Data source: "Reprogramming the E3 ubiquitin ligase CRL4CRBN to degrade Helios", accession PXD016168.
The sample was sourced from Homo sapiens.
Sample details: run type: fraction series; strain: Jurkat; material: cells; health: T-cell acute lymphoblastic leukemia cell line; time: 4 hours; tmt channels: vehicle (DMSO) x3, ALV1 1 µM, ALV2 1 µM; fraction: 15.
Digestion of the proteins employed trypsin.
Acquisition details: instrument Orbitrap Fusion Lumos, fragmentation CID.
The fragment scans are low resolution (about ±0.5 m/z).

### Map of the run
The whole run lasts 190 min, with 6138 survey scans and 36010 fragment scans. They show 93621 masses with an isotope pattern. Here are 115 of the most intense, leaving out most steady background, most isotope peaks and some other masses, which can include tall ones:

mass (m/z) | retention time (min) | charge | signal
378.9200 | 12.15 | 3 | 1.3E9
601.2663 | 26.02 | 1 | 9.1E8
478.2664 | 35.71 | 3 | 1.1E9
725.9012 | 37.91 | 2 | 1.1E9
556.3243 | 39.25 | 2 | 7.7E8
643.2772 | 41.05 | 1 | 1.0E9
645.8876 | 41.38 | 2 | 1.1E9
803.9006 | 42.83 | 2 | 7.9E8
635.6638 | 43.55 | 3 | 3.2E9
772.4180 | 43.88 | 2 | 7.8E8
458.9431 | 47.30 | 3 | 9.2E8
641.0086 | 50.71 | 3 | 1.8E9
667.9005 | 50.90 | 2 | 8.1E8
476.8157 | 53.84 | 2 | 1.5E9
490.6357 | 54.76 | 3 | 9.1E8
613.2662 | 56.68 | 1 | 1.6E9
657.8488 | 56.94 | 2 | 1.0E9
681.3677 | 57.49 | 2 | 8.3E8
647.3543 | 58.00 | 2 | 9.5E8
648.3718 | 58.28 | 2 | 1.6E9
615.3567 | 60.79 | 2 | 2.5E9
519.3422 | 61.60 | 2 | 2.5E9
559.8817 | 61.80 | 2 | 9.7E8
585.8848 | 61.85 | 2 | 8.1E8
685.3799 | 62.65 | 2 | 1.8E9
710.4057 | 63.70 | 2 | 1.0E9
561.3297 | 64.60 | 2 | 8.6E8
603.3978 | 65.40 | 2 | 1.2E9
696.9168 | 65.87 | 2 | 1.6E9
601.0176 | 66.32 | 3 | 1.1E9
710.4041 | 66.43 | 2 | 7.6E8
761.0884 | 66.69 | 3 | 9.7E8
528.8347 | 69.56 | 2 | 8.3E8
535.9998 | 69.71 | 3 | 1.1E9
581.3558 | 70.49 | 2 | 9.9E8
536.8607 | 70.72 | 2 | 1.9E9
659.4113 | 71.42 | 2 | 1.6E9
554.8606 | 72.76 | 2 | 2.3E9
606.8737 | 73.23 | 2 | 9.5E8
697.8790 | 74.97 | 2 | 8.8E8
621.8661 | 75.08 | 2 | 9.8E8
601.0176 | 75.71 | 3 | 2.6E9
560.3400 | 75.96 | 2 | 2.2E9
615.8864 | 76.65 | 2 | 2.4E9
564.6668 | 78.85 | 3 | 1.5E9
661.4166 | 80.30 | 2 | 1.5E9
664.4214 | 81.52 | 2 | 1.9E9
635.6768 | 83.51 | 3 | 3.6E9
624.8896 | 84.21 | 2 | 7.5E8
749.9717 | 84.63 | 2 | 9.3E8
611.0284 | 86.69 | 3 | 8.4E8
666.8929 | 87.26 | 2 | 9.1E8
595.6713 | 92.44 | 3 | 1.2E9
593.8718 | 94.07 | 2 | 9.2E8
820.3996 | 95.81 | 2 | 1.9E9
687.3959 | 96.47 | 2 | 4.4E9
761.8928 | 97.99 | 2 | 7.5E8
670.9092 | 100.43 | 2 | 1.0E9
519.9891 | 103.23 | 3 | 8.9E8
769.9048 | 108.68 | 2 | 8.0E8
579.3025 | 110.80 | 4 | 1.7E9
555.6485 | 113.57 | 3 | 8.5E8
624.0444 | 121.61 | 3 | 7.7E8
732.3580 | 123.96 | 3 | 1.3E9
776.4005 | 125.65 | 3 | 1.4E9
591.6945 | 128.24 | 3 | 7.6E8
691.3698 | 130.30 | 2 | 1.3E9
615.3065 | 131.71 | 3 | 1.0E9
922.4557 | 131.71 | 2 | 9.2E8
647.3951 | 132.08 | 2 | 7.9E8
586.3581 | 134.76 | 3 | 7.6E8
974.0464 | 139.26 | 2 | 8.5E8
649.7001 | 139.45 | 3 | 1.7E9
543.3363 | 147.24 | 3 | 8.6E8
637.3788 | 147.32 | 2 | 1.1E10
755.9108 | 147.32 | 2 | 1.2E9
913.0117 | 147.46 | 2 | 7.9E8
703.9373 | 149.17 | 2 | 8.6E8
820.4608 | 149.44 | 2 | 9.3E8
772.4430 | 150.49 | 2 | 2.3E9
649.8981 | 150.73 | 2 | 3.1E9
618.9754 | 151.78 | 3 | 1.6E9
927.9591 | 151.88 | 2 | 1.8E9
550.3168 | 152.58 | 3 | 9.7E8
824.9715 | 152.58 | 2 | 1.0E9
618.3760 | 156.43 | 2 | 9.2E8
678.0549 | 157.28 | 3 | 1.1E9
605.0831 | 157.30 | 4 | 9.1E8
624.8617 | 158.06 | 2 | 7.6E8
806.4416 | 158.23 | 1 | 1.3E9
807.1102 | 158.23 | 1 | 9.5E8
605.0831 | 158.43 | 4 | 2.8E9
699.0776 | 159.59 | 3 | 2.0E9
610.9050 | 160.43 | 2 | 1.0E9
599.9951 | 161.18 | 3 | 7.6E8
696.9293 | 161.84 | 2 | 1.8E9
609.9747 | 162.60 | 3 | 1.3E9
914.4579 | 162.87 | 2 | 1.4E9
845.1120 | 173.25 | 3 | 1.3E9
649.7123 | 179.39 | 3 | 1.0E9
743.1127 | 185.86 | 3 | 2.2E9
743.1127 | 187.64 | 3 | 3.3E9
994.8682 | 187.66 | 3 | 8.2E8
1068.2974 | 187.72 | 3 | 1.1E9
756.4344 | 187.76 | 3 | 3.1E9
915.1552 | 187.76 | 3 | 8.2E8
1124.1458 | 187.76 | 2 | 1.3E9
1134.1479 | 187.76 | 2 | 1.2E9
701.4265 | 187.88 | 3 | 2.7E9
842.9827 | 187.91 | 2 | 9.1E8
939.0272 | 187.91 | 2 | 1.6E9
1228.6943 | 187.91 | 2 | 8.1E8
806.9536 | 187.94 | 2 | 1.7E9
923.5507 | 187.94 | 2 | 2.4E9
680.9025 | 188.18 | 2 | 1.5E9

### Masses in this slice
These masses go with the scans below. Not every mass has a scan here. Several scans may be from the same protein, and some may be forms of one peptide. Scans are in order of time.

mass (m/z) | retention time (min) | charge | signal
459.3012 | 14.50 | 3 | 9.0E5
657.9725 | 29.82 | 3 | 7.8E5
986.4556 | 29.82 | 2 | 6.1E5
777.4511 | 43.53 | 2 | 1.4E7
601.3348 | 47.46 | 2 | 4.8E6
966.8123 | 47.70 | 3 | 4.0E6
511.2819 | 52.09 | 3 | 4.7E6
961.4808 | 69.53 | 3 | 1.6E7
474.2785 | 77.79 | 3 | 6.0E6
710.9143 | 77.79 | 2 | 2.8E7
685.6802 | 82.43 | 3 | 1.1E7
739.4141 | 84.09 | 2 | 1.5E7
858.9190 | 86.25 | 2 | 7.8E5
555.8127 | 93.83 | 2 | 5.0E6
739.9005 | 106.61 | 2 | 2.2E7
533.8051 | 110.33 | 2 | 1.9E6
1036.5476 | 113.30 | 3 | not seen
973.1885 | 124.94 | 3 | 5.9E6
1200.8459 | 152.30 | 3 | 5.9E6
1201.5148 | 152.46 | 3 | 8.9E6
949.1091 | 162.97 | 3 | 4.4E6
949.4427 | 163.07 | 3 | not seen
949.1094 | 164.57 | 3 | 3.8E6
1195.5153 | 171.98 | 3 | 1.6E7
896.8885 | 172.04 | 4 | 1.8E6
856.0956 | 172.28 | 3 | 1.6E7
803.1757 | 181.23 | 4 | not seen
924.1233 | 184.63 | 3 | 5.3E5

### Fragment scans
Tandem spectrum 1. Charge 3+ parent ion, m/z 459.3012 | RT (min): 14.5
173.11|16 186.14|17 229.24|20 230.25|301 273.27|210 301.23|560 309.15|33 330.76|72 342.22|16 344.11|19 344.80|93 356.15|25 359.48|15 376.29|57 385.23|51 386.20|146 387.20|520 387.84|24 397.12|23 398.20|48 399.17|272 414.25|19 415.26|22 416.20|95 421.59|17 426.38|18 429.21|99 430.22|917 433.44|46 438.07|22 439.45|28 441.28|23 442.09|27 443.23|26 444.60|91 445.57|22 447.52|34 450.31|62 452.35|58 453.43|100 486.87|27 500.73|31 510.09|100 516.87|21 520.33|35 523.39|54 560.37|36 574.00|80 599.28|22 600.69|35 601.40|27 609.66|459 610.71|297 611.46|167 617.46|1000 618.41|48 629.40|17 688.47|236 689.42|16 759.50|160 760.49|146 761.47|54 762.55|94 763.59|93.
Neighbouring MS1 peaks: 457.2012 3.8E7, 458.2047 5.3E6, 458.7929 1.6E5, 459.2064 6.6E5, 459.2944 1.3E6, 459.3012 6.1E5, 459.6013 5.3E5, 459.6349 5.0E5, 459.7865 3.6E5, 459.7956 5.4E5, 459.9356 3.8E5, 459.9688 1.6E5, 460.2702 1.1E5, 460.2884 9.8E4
Interpreted peaks: y1 +K(+229.16) at 376.29, y2 +G at 433.44, y3 +S at 520.33, y4 +P at 617.46, y4²⁺ at 309.15, y6²⁺ +K(+229.16)A at 523.39, b3 +(+229.16)-TK(+229.16)A at 759.50, b4²⁺ +P at 429.21, y2-H2O at 415.26, y2-NH3 at 416.20, y5²⁺ or b2²⁺ at 344.80, b2 or y5 at 688.47, precursor-H2O³⁺ at 453.43, y4+i at 618.41
Putative IDs:
1) (+229.16)-TK(+229.16)APSGK(+229.16) (confidence 0.99)
Source protein: RNA exonuclease 1 homolog (REXO1, Q8N1G1)

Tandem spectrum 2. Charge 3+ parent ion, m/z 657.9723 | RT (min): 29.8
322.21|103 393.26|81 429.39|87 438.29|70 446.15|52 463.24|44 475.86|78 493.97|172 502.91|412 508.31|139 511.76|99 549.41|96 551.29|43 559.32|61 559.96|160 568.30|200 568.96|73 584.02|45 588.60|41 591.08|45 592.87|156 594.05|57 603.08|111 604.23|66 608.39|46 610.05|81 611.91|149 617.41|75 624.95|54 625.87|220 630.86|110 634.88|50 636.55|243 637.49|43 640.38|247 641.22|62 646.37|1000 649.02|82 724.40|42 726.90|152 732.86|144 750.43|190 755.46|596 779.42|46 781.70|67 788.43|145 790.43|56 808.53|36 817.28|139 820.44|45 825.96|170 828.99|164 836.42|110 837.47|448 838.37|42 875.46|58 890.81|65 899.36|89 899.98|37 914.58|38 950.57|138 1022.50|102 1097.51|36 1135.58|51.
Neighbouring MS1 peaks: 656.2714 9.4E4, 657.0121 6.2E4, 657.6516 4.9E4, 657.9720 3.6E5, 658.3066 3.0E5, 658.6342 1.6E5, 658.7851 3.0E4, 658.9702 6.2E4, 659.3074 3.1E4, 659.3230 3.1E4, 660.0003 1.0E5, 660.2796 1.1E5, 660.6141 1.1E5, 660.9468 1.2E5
Interpreted peaks: y2 +FR at 322.21, y3 +A at 393.26, y4 +D at 508.31, y6 +NQ at 750.43, y7 +S at 837.47, y8 +L at 950.57, y8²⁺ at 475.86, y9 +M(+15.99) at 1097.51, y9²⁺ at 549.41, y10²⁺ +S at 592.87, y15²⁺ at 836.42, b4 at 617.41, b6 +GN at 788.43, b7 +S at 875.46, b8 +M(+15.99) at 1022.50, b8²⁺ at 511.76, b9 +L at 1135.58, b9²⁺ at 568.30, b10²⁺ +S at 611.91, b12²⁺ +NQ at 732.86, b13²⁺ +D at 790.43, b14²⁺ +A at 825.96, b15²⁺ +F at 899.36, y7-NH3 at 820.44, b8-H2O²⁺ at 502.91, b9-H2O²⁺ at 559.32, b10-H2O²⁺ at 603.08, a5 at 646.37, y7+i at 838.37
Putative IDs:
1) (+229.16)-ADSNGNSM(+15.99)LSNQDAFR (confidence 0.99)
Source protein: Differentially expressed in FDCP 6 homolog (DEF6, Q9H4E7)

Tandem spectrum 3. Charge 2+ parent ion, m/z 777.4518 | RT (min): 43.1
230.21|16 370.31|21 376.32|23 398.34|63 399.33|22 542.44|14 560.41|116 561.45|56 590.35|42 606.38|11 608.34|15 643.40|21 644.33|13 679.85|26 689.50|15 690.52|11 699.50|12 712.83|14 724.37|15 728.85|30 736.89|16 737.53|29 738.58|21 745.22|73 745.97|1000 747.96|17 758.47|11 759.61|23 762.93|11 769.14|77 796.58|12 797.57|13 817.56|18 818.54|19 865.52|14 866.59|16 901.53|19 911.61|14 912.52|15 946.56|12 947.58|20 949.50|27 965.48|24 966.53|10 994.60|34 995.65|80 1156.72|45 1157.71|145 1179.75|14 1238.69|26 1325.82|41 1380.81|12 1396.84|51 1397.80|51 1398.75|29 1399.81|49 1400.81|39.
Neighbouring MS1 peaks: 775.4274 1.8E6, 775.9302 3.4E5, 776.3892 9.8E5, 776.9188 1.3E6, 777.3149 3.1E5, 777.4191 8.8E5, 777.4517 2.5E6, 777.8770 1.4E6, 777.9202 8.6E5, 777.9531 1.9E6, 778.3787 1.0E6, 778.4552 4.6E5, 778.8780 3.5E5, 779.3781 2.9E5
Interpreted peaks: y1 +K(+229.16) at 376.32, y3 +PS at 560.41, y4 +E at 689.50, y8 at 1156.72, b2 +(+229.16)-PA at 398.34, b5 +PIE at 737.53, b6 +Q at 865.52, b7 +E at 994.60, b4-H2O at 590.35, a2 at 370.31, b2+i at 399.33, y3+i at 561.45
Putative IDs:
1) (+229.16)-PAPIEQEPSK(+229.16) (confidence 0.99)
Source protein: Serine--tRNA ligase, cytoplasmic (SARS1, P49591)

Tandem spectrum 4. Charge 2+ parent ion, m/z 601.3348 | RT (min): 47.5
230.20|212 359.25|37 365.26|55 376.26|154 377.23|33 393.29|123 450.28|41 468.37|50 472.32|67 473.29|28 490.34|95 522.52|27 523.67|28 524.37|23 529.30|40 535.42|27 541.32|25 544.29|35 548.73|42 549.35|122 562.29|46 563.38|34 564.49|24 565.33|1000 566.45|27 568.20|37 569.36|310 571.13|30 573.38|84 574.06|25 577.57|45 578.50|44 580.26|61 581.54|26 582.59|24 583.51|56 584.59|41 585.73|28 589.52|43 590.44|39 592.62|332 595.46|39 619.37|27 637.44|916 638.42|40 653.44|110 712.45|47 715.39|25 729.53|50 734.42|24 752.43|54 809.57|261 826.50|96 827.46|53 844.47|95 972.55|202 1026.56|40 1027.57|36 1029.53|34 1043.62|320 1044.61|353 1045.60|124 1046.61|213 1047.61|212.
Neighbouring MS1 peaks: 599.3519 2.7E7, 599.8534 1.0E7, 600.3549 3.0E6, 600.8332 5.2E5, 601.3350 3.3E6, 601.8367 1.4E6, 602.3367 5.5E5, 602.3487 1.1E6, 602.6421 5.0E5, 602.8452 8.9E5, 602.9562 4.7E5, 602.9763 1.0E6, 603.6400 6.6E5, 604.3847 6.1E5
Interpreted peaks: no ion series assigned
Putative IDs: no reliable match

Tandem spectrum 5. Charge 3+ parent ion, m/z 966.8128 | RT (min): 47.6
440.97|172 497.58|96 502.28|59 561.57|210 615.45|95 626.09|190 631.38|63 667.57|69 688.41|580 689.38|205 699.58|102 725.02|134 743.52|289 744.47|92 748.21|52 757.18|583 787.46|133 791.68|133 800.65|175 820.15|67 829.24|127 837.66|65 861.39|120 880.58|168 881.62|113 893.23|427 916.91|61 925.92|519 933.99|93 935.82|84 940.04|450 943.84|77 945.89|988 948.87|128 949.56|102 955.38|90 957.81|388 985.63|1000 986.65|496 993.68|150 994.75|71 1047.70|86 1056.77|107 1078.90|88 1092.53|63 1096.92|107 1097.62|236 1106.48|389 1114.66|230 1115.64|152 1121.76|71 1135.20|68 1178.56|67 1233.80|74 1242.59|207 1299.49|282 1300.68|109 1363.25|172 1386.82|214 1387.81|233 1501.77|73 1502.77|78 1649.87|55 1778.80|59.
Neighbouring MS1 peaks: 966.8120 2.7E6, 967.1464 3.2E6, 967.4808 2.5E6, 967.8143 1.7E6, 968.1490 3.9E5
Interpreted peaks: y5 at 631.38, y6 +G at 688.41, y7 +V at 787.46, y9 +PT at 985.63, y10 +E at 1114.66, y13 +SGQ at 1386.82, y14 +D at 1501.77, y19²⁺ at 1078.90, b3 +(+229.16)-NAS at 502.28, b4 +I at 615.45, b5 +Q at 743.52, b6 +H at 880.58, b6²⁺ at 440.97, b7 +L at 993.68, b7²⁺ at 497.58, b8 +Q at 1121.76, b8²⁺ at 561.57, b9²⁺ +E at 626.09, b10²⁺ +M(+15.99) at 699.58, b11²⁺ +D at 757.18, b12²⁺ +S at 800.65, b13²⁺ +G at 829.24, b14²⁺ +Q at 893.23, b15²⁺ +E at 957.81, b17²⁺ +PT at 1056.77, b18²⁺ +V at 1106.48, b12-H2O²⁺ at 791.68, b13-H2O²⁺ at 820.15, b17-H2O²⁺ at 1047.70, y6+i at 689.38, b5+i at 744.47, b6+i at 881.62, y9+i at 986.65, b7+i at 994.75, y10+i at 1115.64, y14+i at 1502.77
Putative IDs:
1) (+229.16)-NASIQHLQEM(+15.99)DSGQEPTVGSQIQR (confidence 0.99)
Source protein: tRNA (guanosine(18)-2'-O)-methyltransferase TARBP1 (TARBP1, Q13395)

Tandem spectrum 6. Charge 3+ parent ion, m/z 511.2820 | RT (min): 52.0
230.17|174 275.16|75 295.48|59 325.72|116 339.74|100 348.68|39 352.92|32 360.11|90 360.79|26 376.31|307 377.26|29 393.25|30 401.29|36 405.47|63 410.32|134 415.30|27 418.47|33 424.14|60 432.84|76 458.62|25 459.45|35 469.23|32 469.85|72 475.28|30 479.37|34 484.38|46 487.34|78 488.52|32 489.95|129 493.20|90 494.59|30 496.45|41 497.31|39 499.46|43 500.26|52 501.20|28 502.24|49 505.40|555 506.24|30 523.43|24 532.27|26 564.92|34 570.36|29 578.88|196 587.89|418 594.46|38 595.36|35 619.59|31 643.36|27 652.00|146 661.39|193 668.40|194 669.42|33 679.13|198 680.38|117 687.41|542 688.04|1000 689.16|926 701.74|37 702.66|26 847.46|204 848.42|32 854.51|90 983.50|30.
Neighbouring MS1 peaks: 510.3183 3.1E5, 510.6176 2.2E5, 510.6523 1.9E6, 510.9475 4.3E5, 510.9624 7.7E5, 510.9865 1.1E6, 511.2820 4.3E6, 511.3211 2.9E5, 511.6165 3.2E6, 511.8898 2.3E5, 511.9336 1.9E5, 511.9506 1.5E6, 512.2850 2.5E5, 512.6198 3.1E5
Interpreted peaks: y1 +K(+229.16) at 376.31, y2 +E at 505.40, y3 +Y at 668.40, y4 +W at 854.51, y5 +E at 983.50, b1 +(+229.16)-Y at 393.25, b3²⁺ +RE at 339.74, b4²⁺ +W at 432.84, b6²⁺ +YE at 578.88, y2-H2O at 487.34, b3-NH3 at 661.39, b4-NH3 at 847.46, y1+i at 377.26, y2-H2O+i at 488.52, y2+i at 506.24, y3+i at 669.42, b4-NH3+i at 848.42
Putative IDs:
1) (+229.16)-YREWYEK(+229.16) (confidence 0.99)
Source protein: E3 ubiquitin-protein ligase RBBP6 (RBBP6, Q7Z6E9)

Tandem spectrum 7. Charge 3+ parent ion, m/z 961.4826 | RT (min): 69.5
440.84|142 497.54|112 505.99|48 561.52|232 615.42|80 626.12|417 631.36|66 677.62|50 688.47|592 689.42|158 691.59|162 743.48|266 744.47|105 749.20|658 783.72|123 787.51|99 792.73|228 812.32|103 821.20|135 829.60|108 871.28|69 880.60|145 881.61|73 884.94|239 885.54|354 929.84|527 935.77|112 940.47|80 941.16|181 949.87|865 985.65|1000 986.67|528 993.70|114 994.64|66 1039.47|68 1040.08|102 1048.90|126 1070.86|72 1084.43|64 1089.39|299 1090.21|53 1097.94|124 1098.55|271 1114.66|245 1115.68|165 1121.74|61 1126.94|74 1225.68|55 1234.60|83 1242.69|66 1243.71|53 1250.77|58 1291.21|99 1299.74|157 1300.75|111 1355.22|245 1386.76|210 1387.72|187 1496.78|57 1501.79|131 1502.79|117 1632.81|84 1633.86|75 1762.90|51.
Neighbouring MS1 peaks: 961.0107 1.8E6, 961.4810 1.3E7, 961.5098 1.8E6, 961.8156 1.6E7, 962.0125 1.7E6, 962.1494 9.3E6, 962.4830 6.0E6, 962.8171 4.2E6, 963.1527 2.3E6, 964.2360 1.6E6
Relative to scan 5, the neutral mass is about 15.99 Da lighter. Shared peaks include scan 5's b9²⁺, y5, y6, y7, y9, y10, y13 and y14. Moved by the same mass, divided by the ion's charge: that scan's b10²⁺ to 691.59, b11²⁺ to 749.20, b12²⁺ to 792.73, b13²⁺ to 821.20, b14²⁺ to 884.94.
Interpreted peaks: y5 at 631.36, y6 +G at 688.47, y7 +V at 787.51, y9 +PT at 985.65, y10 +E at 1114.66, y11 +Q at 1242.69, y12 +G at 1299.74, y13 +S at 1386.76, y14 +D at 1501.79, y15 +M at 1632.81, y19²⁺ at 1070.86, b4 at 615.42, b5 +Q at 743.48, b6 +H at 880.60, b6²⁺ at 440.84, b7 +L at 993.70, b7²⁺ at 497.54, b8 +Q at 1121.74, b8²⁺ at 561.52, b9 +E at 1250.77, b9²⁺ at 626.12, b10²⁺ +M at 691.59, b11 +D at 1496.78, b11²⁺ at 749.20, b12²⁺ +S at 792.73, b13²⁺ +G at 821.20, b14²⁺ +Q at 884.94, b15²⁺ +E at 949.87, b17²⁺ +PT at 1048.90, b18²⁺ +V at 1097.94, b19²⁺ +G at 1126.94, b15-H2O²⁺ at 940.47, b17-H2O²⁺ at 1039.47, y6+i at 689.42, b5+i at 744.47, y9+i at 986.67, b7+i at 994.64, y10+i at 1115.68, y11+i at 1243.71, y12+i at 1300.75, y13+i at 1387.72, y14+i at 1502.79, y15+i at 1633.86
Putative IDs:
1) (+229.16)-NASIQHLQEMDSGQEPTVGSQIQR (confidence 0.99)
Source protein: tRNA (guanosine(18)-2'-O)-methyltransferase TARBP1 (TARBP1, Q13395)

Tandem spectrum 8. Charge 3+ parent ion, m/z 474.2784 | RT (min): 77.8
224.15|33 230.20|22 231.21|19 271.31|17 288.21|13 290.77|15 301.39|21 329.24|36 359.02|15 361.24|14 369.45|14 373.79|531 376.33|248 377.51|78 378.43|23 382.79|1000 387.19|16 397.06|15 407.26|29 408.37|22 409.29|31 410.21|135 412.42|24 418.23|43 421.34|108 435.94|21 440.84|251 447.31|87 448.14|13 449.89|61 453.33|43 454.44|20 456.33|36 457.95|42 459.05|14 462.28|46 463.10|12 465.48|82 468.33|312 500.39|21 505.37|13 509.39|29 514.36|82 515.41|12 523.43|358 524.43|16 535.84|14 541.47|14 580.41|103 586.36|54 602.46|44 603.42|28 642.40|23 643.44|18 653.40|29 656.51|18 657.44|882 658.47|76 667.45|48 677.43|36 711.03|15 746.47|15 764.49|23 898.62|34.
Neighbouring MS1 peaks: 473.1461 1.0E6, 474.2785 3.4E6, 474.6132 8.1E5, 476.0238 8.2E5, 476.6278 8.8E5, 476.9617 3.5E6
Interpreted peaks: y1 +K(+229.16) at 376.33, y2 +F at 523.43, y3 +G at 580.41, y4 +S at 667.45, y5 +P at 764.49, y5²⁺ at 382.79, y6²⁺ +A at 418.23, b1 +(+229.16)-A at 301.39, b4 +DIG at 586.36, b5 +A at 657.44, b5²⁺ at 329.24, b7²⁺ +PS at 421.34, b8 +G at 898.62, b8²⁺ at 449.89, y5-H2O²⁺ at 373.79, b8-H2O²⁺ at 440.84, b9-H2O²⁺ at 514.36, precursor-H2O³⁺ at 468.33, y1+i at 377.51, y2+i at 524.43, b5+i at 658.47
Putative IDs:
1) (+229.16)-ADIGAPSGFK(+229.16) (confidence 0.99)
Source protein: Actin nucleation-promoting factor WAS (WAS, P42768)

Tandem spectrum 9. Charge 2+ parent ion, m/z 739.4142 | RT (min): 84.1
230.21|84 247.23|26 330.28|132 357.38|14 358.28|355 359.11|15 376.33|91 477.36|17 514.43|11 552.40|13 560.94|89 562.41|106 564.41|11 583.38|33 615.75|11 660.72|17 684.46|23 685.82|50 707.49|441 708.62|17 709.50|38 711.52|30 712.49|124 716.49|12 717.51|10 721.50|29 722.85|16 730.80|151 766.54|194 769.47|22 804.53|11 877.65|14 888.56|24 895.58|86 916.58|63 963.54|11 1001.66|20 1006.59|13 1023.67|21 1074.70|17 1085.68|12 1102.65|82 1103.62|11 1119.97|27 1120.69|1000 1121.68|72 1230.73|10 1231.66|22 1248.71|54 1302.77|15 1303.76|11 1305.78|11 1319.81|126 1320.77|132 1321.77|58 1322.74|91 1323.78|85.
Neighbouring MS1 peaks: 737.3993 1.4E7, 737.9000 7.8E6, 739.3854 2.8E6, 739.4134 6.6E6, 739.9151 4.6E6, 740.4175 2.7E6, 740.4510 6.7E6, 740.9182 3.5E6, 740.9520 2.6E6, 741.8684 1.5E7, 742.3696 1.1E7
Interpreted peaks: y1 +K(+229.16) at 376.33, y2 +W at 562.41, y3 +F at 709.50, y4 +G at 766.54, y5 +E at 895.58, y6 +Q at 1023.67, y7 +P at 1120.69, y7²⁺ at 560.94, b1 +(+229.16)-Q at 358.28, b3 +PQ at 583.38, b4 +E at 712.49, b5 +G at 769.47, b6 +F at 916.58, b7 +W at 1102.65, a1 at 330.28, a4 at 684.46, a6 at 888.56, precursor-H2O²⁺ at 730.80, b1+i at 359.11, y7+i at 1121.68
Putative IDs:
1) (+229.16)-QPQEGFWK(+229.16) (confidence 0.99)
Source protein: Serine-rich coiled-coil domain-containing protein 2 (CCSER2, Q9H7U1)

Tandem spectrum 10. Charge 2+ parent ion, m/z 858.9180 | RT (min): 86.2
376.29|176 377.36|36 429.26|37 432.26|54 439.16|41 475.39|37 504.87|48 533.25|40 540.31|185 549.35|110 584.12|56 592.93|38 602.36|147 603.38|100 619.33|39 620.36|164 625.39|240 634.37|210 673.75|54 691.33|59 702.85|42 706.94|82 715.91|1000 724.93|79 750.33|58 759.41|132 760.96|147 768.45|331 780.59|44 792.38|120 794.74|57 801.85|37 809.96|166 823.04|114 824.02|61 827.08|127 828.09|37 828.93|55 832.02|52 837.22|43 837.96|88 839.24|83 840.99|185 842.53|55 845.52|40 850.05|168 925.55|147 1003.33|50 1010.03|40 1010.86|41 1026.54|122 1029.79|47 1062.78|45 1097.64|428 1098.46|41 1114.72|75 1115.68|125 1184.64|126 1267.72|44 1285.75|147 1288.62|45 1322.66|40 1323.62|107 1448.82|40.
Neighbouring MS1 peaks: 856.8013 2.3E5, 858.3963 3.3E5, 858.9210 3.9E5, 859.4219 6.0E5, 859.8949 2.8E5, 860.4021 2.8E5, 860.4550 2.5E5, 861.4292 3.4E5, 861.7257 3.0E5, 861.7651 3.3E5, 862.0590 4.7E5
Interpreted peaks: y3 +YSY at 432.26, y4 +T at 533.25, y5 +S at 620.36, y6 +A at 691.33, y7 +T at 792.38, y13 at 1288.62, b2 +(+229.16)-AQ at 429.26, b8 at 925.55, b9 +T at 1026.54, b10 +A at 1097.64, b11 +S at 1184.64, b12 +T at 1285.75, b13 +Y at 1448.82, y5-H2O at 602.36, b12-H2O at 1267.72, precursor-H2O²⁺ at 850.05, b10+i at 1098.46
Putative IDs:
1) (+229.16)-AQGPDGGLTASTYSY (confidence 0.99)
Source protein: Nicotinate phosphoribosyltransferase (NAPRT, Q6XQN6)

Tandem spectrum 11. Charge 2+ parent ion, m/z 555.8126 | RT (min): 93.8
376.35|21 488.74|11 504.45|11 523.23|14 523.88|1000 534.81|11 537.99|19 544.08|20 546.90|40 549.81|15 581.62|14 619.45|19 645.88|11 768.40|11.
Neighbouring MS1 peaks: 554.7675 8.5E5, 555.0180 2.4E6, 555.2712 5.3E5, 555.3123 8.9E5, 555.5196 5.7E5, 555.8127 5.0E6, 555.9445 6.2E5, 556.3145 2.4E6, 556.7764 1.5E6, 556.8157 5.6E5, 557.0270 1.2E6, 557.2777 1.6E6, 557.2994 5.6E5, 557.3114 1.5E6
Interpreted peaks: precursor-H2O²⁺ at 546.90
Putative IDs:
1) (+229.16)-LFEM(+15.99)LGR (confidence 0.90)
Source protein: Actin nucleation-promoting factor WAS (WAS, P42768)

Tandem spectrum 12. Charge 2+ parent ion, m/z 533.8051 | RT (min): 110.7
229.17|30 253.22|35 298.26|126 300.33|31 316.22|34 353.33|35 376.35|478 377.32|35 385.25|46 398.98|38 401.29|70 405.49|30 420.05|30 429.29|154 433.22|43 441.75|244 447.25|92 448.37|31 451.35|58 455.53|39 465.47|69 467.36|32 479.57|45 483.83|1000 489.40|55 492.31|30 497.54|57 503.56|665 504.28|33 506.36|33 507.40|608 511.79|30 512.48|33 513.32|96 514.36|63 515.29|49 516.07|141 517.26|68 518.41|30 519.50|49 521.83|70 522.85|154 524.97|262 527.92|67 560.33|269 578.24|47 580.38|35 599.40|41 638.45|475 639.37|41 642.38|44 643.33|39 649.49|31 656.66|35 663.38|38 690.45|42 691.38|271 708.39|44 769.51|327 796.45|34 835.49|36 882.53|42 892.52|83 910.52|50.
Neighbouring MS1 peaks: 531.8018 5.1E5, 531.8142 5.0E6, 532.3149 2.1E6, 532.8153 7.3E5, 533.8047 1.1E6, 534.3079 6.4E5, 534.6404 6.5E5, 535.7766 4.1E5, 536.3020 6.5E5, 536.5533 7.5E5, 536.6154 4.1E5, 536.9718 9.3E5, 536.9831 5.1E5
Interpreted peaks: y1 +K(+229.16) at 376.35, y2 +M at 507.40, y3 +M at 638.45, y4 +M at 769.51, y5 +I at 882.53, y5²⁺ at 441.75, b3 +LAI at 298.26, b4 +M at 429.29, b5 +M at 560.33, b6 +M at 691.38, y2-H2O at 489.40, a4 at 401.29, a6 at 663.38, precursor-H2O²⁺ at 524.97, y1+i at 377.32, y3+i at 639.37
Putative IDs:
1) LAIMMMK(+229.16) (confidence 0.98)
Source protein: Pescadillo homolog (PES1, O00541)

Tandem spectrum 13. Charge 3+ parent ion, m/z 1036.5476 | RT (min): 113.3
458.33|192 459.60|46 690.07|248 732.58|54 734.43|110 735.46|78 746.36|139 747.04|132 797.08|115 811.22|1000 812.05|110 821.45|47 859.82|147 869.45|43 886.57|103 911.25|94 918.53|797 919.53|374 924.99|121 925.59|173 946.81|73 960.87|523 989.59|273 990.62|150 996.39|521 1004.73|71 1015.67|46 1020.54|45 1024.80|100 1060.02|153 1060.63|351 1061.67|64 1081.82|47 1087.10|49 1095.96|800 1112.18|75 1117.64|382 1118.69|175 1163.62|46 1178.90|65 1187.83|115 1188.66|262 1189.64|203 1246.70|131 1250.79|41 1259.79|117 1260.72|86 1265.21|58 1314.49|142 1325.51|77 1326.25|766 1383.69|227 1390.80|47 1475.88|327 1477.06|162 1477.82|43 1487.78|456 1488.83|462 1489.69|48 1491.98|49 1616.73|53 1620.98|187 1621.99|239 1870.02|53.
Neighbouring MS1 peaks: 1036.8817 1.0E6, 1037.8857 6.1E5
Interpreted peaks: y8 at 734.43, y9 +S at 821.45, y10 +P at 918.53, y11 +A at 989.59, y12 +A at 1060.63, y13 +G at 1117.64, y14 +A at 1188.66, y15 +A at 1259.79, y16 +M at 1390.80, y17 +P at 1487.78, y18 +E at 1616.73, y29²⁺ at 1383.69, b2 +(+229.16)-LD at 458.33, b6 at 886.57, b10 at 1250.79, b11²⁺ +Q at 690.07, b12 +L at 1491.98, b12²⁺ at 746.36, b13 +E at 1620.98, b13²⁺ at 811.22, b15²⁺ +PM at 924.99, b16²⁺ +A at 960.87, b17²⁺ +A at 996.39, b18²⁺ +G at 1024.80, b19²⁺ +A at 1060.02, b20²⁺ +A at 1095.96, b22²⁺ +PS at 1187.83, b6-NH3 at 869.45, b18-H2O²⁺ at 1015.67, b22-H2O²⁺ at 1178.90, y10+i at 919.53, y11+i at 990.62, y12+i at 1061.67, y13+i at 1118.69, y15+i at 1260.72, y17+i at 1488.83
Putative IDs:
1) (+229.16)-LDGSQRPPAVQLEPMAAGAAPSPGPGPGPR (confidence 0.99)
Source protein: PWWP domain-containing DNA repair factor 3A (PWWP3A, Q2TAK8)

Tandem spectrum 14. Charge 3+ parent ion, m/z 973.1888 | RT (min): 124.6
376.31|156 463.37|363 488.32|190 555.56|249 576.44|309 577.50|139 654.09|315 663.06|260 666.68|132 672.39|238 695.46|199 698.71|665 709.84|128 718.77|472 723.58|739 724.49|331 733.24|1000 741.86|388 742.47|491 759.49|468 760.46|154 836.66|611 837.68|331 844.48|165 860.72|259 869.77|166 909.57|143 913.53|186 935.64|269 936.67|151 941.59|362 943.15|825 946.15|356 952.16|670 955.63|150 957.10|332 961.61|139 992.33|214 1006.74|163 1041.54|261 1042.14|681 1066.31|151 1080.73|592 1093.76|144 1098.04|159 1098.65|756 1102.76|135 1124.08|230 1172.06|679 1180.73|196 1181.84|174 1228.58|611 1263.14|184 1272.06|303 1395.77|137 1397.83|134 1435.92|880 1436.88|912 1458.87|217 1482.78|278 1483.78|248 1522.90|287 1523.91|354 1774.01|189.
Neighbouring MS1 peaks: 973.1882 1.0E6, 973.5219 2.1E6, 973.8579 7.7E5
Interpreted peaks: y1 +K(+229.16) at 376.31, y2 +S at 463.37, y3 +L at 576.44, y4 +F at 723.58, y5 +L at 836.66, y6 +V at 935.64, y7 +A at 1006.74, y8 +S at 1093.76, y9 +S at 1180.73, y12 +PGT at 1435.92, y12²⁺ at 718.77, y13 +S at 1522.90, y21²⁺ at 1124.08, b4 at 672.39, b5 +S at 759.49, b7 +PG at 913.53, b9²⁺ +PV at 555.56, b11²⁺ +SQ at 663.06, b12 +A at 1395.77, b12²⁺ at 698.71, b13 +S at 1482.78, b13²⁺ at 741.86, b16²⁺ +PGT at 869.77, b19²⁺ +SSA at 992.33, b20²⁺ +V at 1041.54, b21²⁺ +L at 1098.04, b22²⁺ +F at 1172.06, b23²⁺ +L at 1228.58, b24²⁺ +S at 1272.06, b16-H2O²⁺ at 860.72, y3+i at 577.50, y4+i at 724.49, b5+i at 760.46, y5+i at 837.68, y6+i at 936.67, y9+i at 1181.84, y12+i at 1436.88, b13+i at 1483.78
Putative IDs:
1) (+229.16)-SM(+15.99)AHSPGPVSQASPGTSSAVLFLSK(+229.16) (confidence 0.99)
Source protein: [F-actin]-monooxygenase MICAL1 (MICAL1, Q8TDZ2)

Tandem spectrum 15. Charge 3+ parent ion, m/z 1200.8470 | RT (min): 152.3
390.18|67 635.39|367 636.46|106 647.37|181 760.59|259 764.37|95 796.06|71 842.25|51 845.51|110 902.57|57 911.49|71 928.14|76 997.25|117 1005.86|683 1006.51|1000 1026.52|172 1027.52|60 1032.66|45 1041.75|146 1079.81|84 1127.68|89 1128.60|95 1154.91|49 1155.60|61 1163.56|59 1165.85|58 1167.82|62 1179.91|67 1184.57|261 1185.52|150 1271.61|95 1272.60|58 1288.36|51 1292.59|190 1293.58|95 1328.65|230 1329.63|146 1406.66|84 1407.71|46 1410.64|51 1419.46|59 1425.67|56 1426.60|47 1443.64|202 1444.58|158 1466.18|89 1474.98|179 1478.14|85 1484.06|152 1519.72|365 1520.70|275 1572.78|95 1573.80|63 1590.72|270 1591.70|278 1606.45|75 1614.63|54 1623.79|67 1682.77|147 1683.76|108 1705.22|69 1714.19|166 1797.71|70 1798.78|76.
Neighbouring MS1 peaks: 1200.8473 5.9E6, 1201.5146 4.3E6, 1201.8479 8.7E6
Interpreted peaks: y5 at 635.39, y6 +E at 764.37, y7 +M(+15.99) at 911.49, y8 +D at 1026.52, y9 +T at 1127.68, y10 +G at 1184.57, y11 +S at 1271.61, y12 +G at 1328.65, y13 +D at 1443.64, y14 +F at 1590.72, y14²⁺ at 796.06, y16²⁺ +NV at 902.57, y18²⁺ +YD at 1041.75, y28²⁺ at 1606.45, b1 +(+229.16)-C(+57.02) at 390.18, b3 +PC(+57.02) at 647.37, b8 at 1163.56, b9 +E at 1292.59, b10 +N at 1406.66, b11 +I at 1519.72, b11²⁺ at 760.59, b12 +Y at 1682.77, b13 +D at 1797.71, b15²⁺ +NV at 1005.86, b16²⁺ +F at 1079.81, b21²⁺ at 1288.36, b24²⁺ +DM(+15.99)E at 1484.06, b28²⁺ at 1714.19, y13-H2O at 1425.67, y18-H2O²⁺ at 1032.66, b15-H2O²⁺ at 997.25, b5 or y15²⁺ at 845.51, y5+i at 636.46, y8+i at 1027.52, y10+i at 1185.52, y11+i at 1272.60, b9+i at 1293.58, y12+i at 1329.63, b10+i at 1407.71, y13+i at 1444.58, b11+i at 1520.70, y14+i at 1591.70, b12+i at 1683.76, b13+i at 1798.78
Putative IDs:
1) (+229.16)-C(+57.02)PC(+57.02)PTC(+57.02)GTENIYDNVFDGSGTDM(+15.99)EPSLYR (confidence 0.99)
Source protein: DNA polymerase alpha catalytic subunit (POLA1, P09884)

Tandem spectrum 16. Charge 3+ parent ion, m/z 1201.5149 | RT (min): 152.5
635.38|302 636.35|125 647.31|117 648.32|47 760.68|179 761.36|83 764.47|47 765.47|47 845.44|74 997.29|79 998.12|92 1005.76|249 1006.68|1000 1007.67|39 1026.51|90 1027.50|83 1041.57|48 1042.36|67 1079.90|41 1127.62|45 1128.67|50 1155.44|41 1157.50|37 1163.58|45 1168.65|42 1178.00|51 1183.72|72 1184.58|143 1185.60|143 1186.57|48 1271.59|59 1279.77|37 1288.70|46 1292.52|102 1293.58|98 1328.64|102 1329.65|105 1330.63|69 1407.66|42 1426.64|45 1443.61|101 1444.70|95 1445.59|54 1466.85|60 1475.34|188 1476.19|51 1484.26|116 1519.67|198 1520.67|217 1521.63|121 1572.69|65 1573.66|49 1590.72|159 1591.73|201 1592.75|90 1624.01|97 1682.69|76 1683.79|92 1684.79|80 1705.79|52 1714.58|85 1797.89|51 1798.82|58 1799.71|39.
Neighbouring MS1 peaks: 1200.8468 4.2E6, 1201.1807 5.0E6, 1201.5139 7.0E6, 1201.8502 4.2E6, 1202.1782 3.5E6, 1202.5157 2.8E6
Interpreted peaks: y5 at 635.38, y6 +E at 764.47, y8 +DM(+15.99) at 1026.51, y9 +T at 1127.62, y10 +G at 1184.58, y11 +S at 1271.59, y12 +G at 1328.64, y13 +D at 1443.61, y14 +F at 1590.72, y18²⁺ at 1041.57, b3 +(+229.16)-C(+57.02)PC(+57.02) at 647.31, b8 at 1163.58, b9 +E at 1292.52, b11 +NI at 1519.67, b12 +Y at 1682.69, b13 +D at 1797.89, b15²⁺ +NV at 1005.76, y13-NH3 at 1426.64, y14-H2O at 1572.69, y5+i at 636.35, b3+i at 648.32, b9+i at 1293.58, y12+i at 1329.65, y13+i at 1444.70, b11+i at 1520.67, b12+i at 1683.79, b13+i at 1798.82
Putative IDs:
1) (+229.16)-C(+57.02)PC(+57.02)PTC(+57.02)GTENIYDNVFDGSGTDM(+15.99)EPSLYR with an M+2 precursor (confidence 0.50)
2) (+229.16)-C(+57.02)PC(+57.02)PTC(+57.02)GTEN(+0.98)IYDNVFDGSGTDM(+15.99)EPSLYR with an M+1 precursor (confidence 0.45)
A deamidated peptide is hard to tell from a heavier isotope of the unmodified one.
Source protein: DNA polymerase alpha catalytic subunit (POLA1, P09884)

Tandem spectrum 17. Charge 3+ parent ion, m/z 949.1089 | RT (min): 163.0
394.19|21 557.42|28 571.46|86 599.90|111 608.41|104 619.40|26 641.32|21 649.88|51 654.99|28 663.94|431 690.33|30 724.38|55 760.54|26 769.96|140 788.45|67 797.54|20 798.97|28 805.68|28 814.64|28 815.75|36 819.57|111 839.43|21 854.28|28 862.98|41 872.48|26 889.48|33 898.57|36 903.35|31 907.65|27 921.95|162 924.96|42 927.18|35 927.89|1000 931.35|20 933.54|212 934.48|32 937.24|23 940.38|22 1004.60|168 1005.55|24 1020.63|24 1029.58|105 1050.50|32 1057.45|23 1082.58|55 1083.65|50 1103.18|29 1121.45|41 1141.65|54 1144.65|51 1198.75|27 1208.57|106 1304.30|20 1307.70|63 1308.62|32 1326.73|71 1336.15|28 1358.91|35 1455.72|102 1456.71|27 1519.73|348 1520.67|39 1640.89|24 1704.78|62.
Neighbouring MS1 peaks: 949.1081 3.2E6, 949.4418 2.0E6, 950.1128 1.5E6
Interpreted peaks: y5 at 641.32, y6 +F at 788.45, y7 +D at 903.35, y8 +F at 1050.50, y9 +A at 1121.45, y10 +S at 1208.57, y11 +V at 1307.70, y13 +PD at 1519.73, y13²⁺ at 760.54, y15 +GQ at 1704.78, b3 +(+229.16)-LEF at 619.40, b4 +A at 690.33, b6 +QD at 933.54, b7 +A at 1004.60, b8 +H at 1141.65, b8²⁺ at 571.46, b9 +G at 1198.75, b9²⁺ at 599.90, b10 +Q at 1326.73, b10²⁺ at 663.94, b12²⁺ +PD at 769.96, b13²⁺ +V at 819.57, b14²⁺ +S at 862.98, b15²⁺ +A at 898.57, b17²⁺ +FD at 1029.58, b18²⁺ +F at 1103.18, b22²⁺ at 1336.15, b15-H2O²⁺ at 889.48, b17-H2O²⁺ at 1020.63, b19-H2O²⁺ at 1144.65, b6+i at 934.48, y13+i at 1520.67
Putative IDs:
1) (+229.16)-LEFAQDAHGQPDVSAFDFTSM(+15.99)MR (confidence 0.50)
2) (+229.16)-LEFAQDAHGQPDVSAFDFTSMM(+15.99)R (confidence 0.50)
Same sequence; the site is what is uncertain.
Source protein: [F-actin]-monooxygenase MICAL1 (MICAL1, Q8TDZ2)

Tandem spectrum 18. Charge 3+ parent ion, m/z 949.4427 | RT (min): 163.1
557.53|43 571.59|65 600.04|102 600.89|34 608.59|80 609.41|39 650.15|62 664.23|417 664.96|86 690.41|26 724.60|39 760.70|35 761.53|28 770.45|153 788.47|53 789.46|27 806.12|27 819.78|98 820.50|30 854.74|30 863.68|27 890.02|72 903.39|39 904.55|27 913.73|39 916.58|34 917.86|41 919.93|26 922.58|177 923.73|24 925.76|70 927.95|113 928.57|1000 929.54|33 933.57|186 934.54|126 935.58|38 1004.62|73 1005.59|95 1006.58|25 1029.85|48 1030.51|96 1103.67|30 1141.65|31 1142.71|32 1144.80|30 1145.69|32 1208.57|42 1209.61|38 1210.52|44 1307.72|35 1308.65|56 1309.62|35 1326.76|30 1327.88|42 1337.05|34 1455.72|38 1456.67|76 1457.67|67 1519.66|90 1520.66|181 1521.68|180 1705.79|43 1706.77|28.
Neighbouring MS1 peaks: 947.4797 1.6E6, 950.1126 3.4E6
Interpreted peaks: y6 at 788.47, y7 +D at 903.39, y10 +SAF at 1208.57, y11 +V at 1307.72, y13 +PD at 1519.66, y15 +GQ(+0.98) at 1705.79, b4 at 690.41, b6 +QD at 933.57, b7 +A at 1004.62, b8 +H at 1141.65, b9²⁺ +G at 600.04, b10²⁺ +Q(+0.98) at 664.23, b13²⁺ +PDV at 819.78, b14²⁺ +S at 863.68, b6-NH3 at 916.58, b12²⁺ or y6-H2O at 770.45, y6+i at 789.46, y7+i at 904.55, b6+i at 934.54, y10+i at 1209.61, y15+i at 1706.77
Putative IDs:
1) (+229.16)-LEFAQDAHGQ(+0.98)PDVSAFDFTSM(+15.99)MR (confidence 0.45)
2) (+229.16)-LEFAQDAHGQPDVSAFDFTSM(+15.99)MR with an M+1 precursor (confidence 0.20)
3) (+229.16)-LEFAQDAHGQPDVSAFDFTSMM(+15.99)R with an M+1 precursor (confidence 0.20)
4) another sequence or form (confidence 0.15)
Source protein: [F-actin]-monooxygenase MICAL1 (MICAL1, Q8TDZ2)

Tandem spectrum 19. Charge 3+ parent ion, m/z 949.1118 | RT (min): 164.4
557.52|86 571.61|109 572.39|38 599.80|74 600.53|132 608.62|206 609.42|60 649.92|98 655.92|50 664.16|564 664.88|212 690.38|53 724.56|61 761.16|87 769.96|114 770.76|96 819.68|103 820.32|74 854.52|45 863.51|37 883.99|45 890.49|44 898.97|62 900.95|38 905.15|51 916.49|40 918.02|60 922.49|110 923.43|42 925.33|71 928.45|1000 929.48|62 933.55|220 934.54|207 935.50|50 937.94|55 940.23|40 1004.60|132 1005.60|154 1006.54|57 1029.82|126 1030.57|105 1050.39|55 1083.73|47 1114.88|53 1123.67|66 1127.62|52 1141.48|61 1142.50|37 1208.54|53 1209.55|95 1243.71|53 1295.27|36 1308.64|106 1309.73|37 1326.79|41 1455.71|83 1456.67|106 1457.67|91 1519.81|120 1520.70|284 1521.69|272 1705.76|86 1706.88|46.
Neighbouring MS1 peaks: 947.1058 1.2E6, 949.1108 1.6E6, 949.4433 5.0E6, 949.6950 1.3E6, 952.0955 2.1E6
Interpreted peaks: y8 at 1050.39, y10 +SA at 1208.54, y13 +PDV at 1519.81, b4 at 690.38, b6 +QD at 933.55, b7 +A at 1004.60, b8 +H at 1141.48, b8²⁺ at 571.61, b10 +GQ at 1326.79, b10²⁺ at 664.16, b12²⁺ +PD at 769.96, b13²⁺ +V at 819.68, b17²⁺ at 1029.82, y18-H2O²⁺ at 1005.60, b6-NH3 at 916.49, b8-H2O at 1123.67, b10-H2O at 1308.64, b12-H2O at 1520.70, b8+i at 1142.50, b12-H2O+i at 1521.69
Putative IDs:
1) (+229.16)-LEFAQDAHGQPDVSAFDFTSM(+15.99)MR (confidence 0.45)
2) (+229.16)-LEFAQDAHGQPDVSAFDFTSMM(+15.99)R (confidence 0.45)
Same sequence; the site is what is uncertain.
Source protein: [F-actin]-monooxygenase MICAL1 (MICAL1, Q8TDZ2)

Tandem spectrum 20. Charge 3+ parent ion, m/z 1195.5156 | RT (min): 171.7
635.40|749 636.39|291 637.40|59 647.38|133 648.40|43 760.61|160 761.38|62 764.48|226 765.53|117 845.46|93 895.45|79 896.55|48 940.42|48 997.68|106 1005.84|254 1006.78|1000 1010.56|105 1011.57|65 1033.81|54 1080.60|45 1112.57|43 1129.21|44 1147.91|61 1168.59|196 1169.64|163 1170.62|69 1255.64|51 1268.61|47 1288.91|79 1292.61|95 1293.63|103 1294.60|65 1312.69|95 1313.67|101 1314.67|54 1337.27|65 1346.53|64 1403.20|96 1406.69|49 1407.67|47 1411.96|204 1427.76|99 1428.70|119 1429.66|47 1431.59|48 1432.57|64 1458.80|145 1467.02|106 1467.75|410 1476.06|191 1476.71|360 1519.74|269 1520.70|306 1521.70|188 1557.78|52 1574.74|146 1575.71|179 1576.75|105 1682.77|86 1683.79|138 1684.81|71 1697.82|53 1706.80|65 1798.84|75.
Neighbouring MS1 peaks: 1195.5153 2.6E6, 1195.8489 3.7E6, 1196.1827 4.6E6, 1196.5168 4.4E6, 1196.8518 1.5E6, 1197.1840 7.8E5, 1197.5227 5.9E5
Relative to scan 15, the neutral mass is about 15.99 Da lighter. The peaks in common include scan 15's b9, b10, b11, b11²⁺, b12, b15²⁺, y5 and y6. Shifted by that mass, divided by the ion's charge: scan 15's b24²⁺ to 1476.06, y7 to 895.45, y8 to 1010.56, y10 to 1168.59, y11 to 1255.64.
Interpreted peaks: y5 at 635.40, y6 +E at 764.48, y7 +M at 895.45, y8 +D at 1010.56, y10 +GT at 1168.59, y11 +S at 1255.64, y12 +G at 1312.69, y13 +D at 1427.76, y14 +F at 1574.74, y18²⁺ at 1033.81, b3 +(+229.16)-C(+57.02)PC(+57.02) at 647.38, b5 +PT at 845.46, b9 at 1292.61, b10 +N at 1406.69, b11 +I at 1519.74, b11²⁺ at 760.61, b12 +Y at 1682.77, b15²⁺ +DNV at 1005.84, b24²⁺ at 1476.06, y14-NH3 at 1557.78, y5+i at 636.39, b3+i at 648.40, y6+i at 765.53, y7+i at 896.55, y8+i at 1011.57, y10+i at 1169.64, b10+i at 1407.67, b11+i at 1520.70
Putative IDs:
1) (+229.16)-C(+57.02)PC(+57.02)PTC(+57.02)GTENIYDNVFDGSGTDMEPSLYR (confidence 0.99)
Source protein: DNA polymerase alpha catalytic subunit (POLA1, P09884)

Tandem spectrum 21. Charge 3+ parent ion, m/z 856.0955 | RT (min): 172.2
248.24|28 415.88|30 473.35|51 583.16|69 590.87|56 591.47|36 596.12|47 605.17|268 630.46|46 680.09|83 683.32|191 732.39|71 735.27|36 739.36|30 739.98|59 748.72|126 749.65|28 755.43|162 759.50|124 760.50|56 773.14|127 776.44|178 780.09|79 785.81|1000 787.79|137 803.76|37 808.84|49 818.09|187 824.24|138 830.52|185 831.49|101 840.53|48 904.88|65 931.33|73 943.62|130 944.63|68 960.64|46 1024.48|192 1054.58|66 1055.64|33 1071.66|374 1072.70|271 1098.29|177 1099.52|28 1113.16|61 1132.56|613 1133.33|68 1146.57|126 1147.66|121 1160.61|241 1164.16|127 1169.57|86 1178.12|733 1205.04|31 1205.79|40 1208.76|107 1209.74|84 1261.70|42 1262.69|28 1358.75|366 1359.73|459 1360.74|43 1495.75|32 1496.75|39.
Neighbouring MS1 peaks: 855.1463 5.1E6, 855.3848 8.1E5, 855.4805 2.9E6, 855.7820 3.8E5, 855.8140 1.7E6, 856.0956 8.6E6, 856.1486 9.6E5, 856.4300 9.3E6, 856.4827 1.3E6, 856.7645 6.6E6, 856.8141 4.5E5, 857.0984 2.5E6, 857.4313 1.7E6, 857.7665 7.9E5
Interpreted peaks: no ion series assigned
Putative IDs: none found

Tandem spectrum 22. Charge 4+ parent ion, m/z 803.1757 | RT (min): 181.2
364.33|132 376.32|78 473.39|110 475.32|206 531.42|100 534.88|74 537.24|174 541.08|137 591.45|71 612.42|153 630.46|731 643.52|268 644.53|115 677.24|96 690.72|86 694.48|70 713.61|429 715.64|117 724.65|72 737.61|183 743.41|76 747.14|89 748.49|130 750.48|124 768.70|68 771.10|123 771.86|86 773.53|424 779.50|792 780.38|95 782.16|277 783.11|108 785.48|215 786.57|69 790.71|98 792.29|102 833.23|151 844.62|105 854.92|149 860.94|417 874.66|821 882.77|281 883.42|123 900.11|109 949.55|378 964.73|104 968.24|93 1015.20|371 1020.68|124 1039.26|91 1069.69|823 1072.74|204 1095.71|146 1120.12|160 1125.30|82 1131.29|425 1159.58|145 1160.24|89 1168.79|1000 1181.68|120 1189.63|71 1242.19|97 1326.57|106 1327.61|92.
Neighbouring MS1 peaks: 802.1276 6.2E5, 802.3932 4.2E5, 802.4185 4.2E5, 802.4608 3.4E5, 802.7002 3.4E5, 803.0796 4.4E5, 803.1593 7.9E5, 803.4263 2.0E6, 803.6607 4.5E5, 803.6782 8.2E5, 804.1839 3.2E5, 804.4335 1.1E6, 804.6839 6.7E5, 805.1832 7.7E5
Interpreted peaks: y8 at 949.55, y8²⁺ at 475.32, y9 +A at 1020.68, y14²⁺ at 743.41, y17²⁺ +AEI at 900.11, y18²⁺ +E at 964.73, y18³⁺ at 643.52, y20²⁺ +PL at 1069.69, y20³⁺ at 713.61, y21²⁺ +T at 1120.12, y21³⁺ at 747.14, y22²⁺ +P at 1168.79, y22³⁺ at 779.50, y23²⁺ +F at 1242.19, y24³⁺ +P at 860.94, b3 +(+229.16)-TLS at 531.42, b4 +V at 630.46, b6 +PF at 874.66, b8 +PT at 1072.74, b18²⁺ at 1039.26, b19²⁺ +L at 1095.71, b20²⁺ +A at 1131.29, b4-H2O at 612.42
Putative IDs:
1) (+229.16)-TLSVPFPTPLEAEIAHGSLAPDAEPHQR (confidence 0.99)
Source protein: EKC/KEOPS complex subunit LAGE3 (LAGE3, Q14657)

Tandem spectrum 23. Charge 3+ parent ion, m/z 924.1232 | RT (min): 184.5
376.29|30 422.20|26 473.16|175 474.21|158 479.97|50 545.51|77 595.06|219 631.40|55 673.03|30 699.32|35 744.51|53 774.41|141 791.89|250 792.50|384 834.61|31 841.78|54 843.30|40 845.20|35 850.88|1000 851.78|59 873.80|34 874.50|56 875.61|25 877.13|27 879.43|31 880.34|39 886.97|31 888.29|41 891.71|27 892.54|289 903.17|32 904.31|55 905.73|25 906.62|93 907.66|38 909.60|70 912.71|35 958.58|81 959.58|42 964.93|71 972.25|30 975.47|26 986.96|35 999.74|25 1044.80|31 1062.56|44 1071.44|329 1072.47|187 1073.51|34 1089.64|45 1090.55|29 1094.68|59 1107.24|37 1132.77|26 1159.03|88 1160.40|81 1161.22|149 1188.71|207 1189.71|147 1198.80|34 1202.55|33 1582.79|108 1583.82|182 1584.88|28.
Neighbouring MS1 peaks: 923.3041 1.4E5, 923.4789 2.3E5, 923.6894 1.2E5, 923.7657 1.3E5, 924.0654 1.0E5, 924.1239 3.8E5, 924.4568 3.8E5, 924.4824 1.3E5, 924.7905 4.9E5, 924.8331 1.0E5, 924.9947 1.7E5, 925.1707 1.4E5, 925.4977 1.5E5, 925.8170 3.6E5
Interpreted peaks: y7 at 843.30, y9 +PM at 1071.44, y12 +PGK(+229.16) at 1582.79, y12²⁺ at 791.89, b5 at 631.40, b6 +I at 744.51, b8 +VD at 958.58, b9 +M at 1089.64, b10 +V at 1188.71, b10²⁺ at 595.06, b13²⁺ +PGK(+229.16) at 850.88, b16²⁺ +PMC(+57.02) at 1044.80, b18²⁺ +VE at 1159.03, b8+i at 959.58, y9+i at 1072.47, b9+i at 1090.55, b10+i at 1189.71
Putative IDs:
1) (+229.16)-SGDAAIVDMVPGK(+229.16)PMC(+57.02)VESFSD (confidence 0.99)
Source protein: Elongation factor 1-alpha 1 (EEF1A1, P68104) (or a close relative)

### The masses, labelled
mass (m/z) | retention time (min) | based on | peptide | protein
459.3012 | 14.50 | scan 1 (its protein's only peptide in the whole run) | (+229.16)-TK(+229.16)APSGK(+229.16) | REXO1 (rests on one peptide)
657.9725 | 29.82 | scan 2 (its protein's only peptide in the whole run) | (+229.16)-ADSNGNSM(+15.99)LSNQDAFR | DEF6 (rests on one peptide)
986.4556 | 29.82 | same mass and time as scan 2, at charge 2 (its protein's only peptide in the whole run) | (+229.16)-ADSNGNSM(+15.99)LSNQDAFR | DEF6 (rests on one peptide)
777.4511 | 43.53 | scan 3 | (+229.16)-PAPIEQEPSK(+229.16) | SARS1
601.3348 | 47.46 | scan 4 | unlabelled | -
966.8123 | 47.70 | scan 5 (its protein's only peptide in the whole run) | (+229.16)-NASIQHLQEM(+15.99)DSGQEPTVGSQIQR | TARBP1 (rests on one peptide)
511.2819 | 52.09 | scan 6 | (+229.16)-YREWYEK(+229.16) | RBBP6
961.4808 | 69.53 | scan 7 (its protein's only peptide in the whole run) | (+229.16)-NASIQHLQEMDSGQEPTVGSQIQR | TARBP1 (rests on one peptide)
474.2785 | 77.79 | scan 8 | (+229.16)-ADIGAPSGFK(+229.16) | WAS
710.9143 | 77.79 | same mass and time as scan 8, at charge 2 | (+229.16)-ADIGAPSGFK(+229.16) | WAS
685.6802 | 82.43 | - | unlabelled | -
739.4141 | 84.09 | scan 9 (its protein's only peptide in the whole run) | (+229.16)-QPQEGFWK(+229.16) | CCSER2 (rests on one peptide)
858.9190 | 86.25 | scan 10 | (+229.16)-AQGPDGGLTASTYSY | NAPRT
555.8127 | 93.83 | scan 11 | (+229.16)-LFEM(+15.99)LGR | WAS
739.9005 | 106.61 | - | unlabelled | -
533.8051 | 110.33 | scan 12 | LAIMMMK(+229.16) | PES1
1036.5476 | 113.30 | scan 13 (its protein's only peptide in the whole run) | (+229.16)-LDGSQRPPAVQLEPMAAGAAPSPGPGPGPR | PWWP3A (rests on one peptide)
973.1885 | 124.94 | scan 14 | (+229.16)-SM(+15.99)AHSPGPVSQASPGTSSAVLFLSK(+229.16) | MICAL1
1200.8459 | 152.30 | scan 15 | (+229.16)-C(+57.02)PC(+57.02)PTC(+57.02)GTENIYDNVFDGSGTDM(+15.99)EPSLYR | POLA1
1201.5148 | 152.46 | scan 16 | (+229.16)-C(+57.02)PC(+57.02)PTC(+57.02)GTENIYDNVFDGSGTDM(+15.99)EPSLYR with an M+2 precursor (uncertain) | POLA1
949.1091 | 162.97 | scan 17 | (+229.16)-LEFAQDAHGQPDVSAFDFTSM(+15.99)MR (site uncertain) | MICAL1
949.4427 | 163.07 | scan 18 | (+229.16)-LEFAQDAHGQ(+0.98)PDVSAFDFTSM(+15.99)MR (modification uncertain) | MICAL1
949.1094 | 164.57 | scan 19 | (+229.16)-LEFAQDAHGQPDVSAFDFTSM(+15.99)MR (site uncertain) | MICAL1
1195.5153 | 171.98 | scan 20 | (+229.16)-C(+57.02)PC(+57.02)PTC(+57.02)GTENIYDNVFDGSGTDMEPSLYR | POLA1
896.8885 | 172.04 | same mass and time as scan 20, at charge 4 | (+229.16)-C(+57.02)PC(+57.02)PTC(+57.02)GTENIYDNVFDGSGTDMEPSLYR | POLA1
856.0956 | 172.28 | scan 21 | unlabelled | -
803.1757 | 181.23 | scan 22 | (+229.16)-TLSVPFPTPLEAEIAHGSLAPDAEPHQR | LAGE3
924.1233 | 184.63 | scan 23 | (+229.16)-SGDAAIVDMVPGK(+229.16)PMC(+57.02)VESFSD | EEF1A1 (or a close relative)

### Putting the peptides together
- Scans 8 and 11: 2 peptides of Actin nucleation-promoting factor WAS (WAS, P42768). These scans cover residues 35-41 and 236-245 of its 502 residues.
- Scans 14, 17, 18 and 19: 2 peptides of [F-actin]-monooxygenase MICAL1 (MICAL1, Q8TDZ2). These scans cover residues 349-371 and 613-637 of its 1067 residues.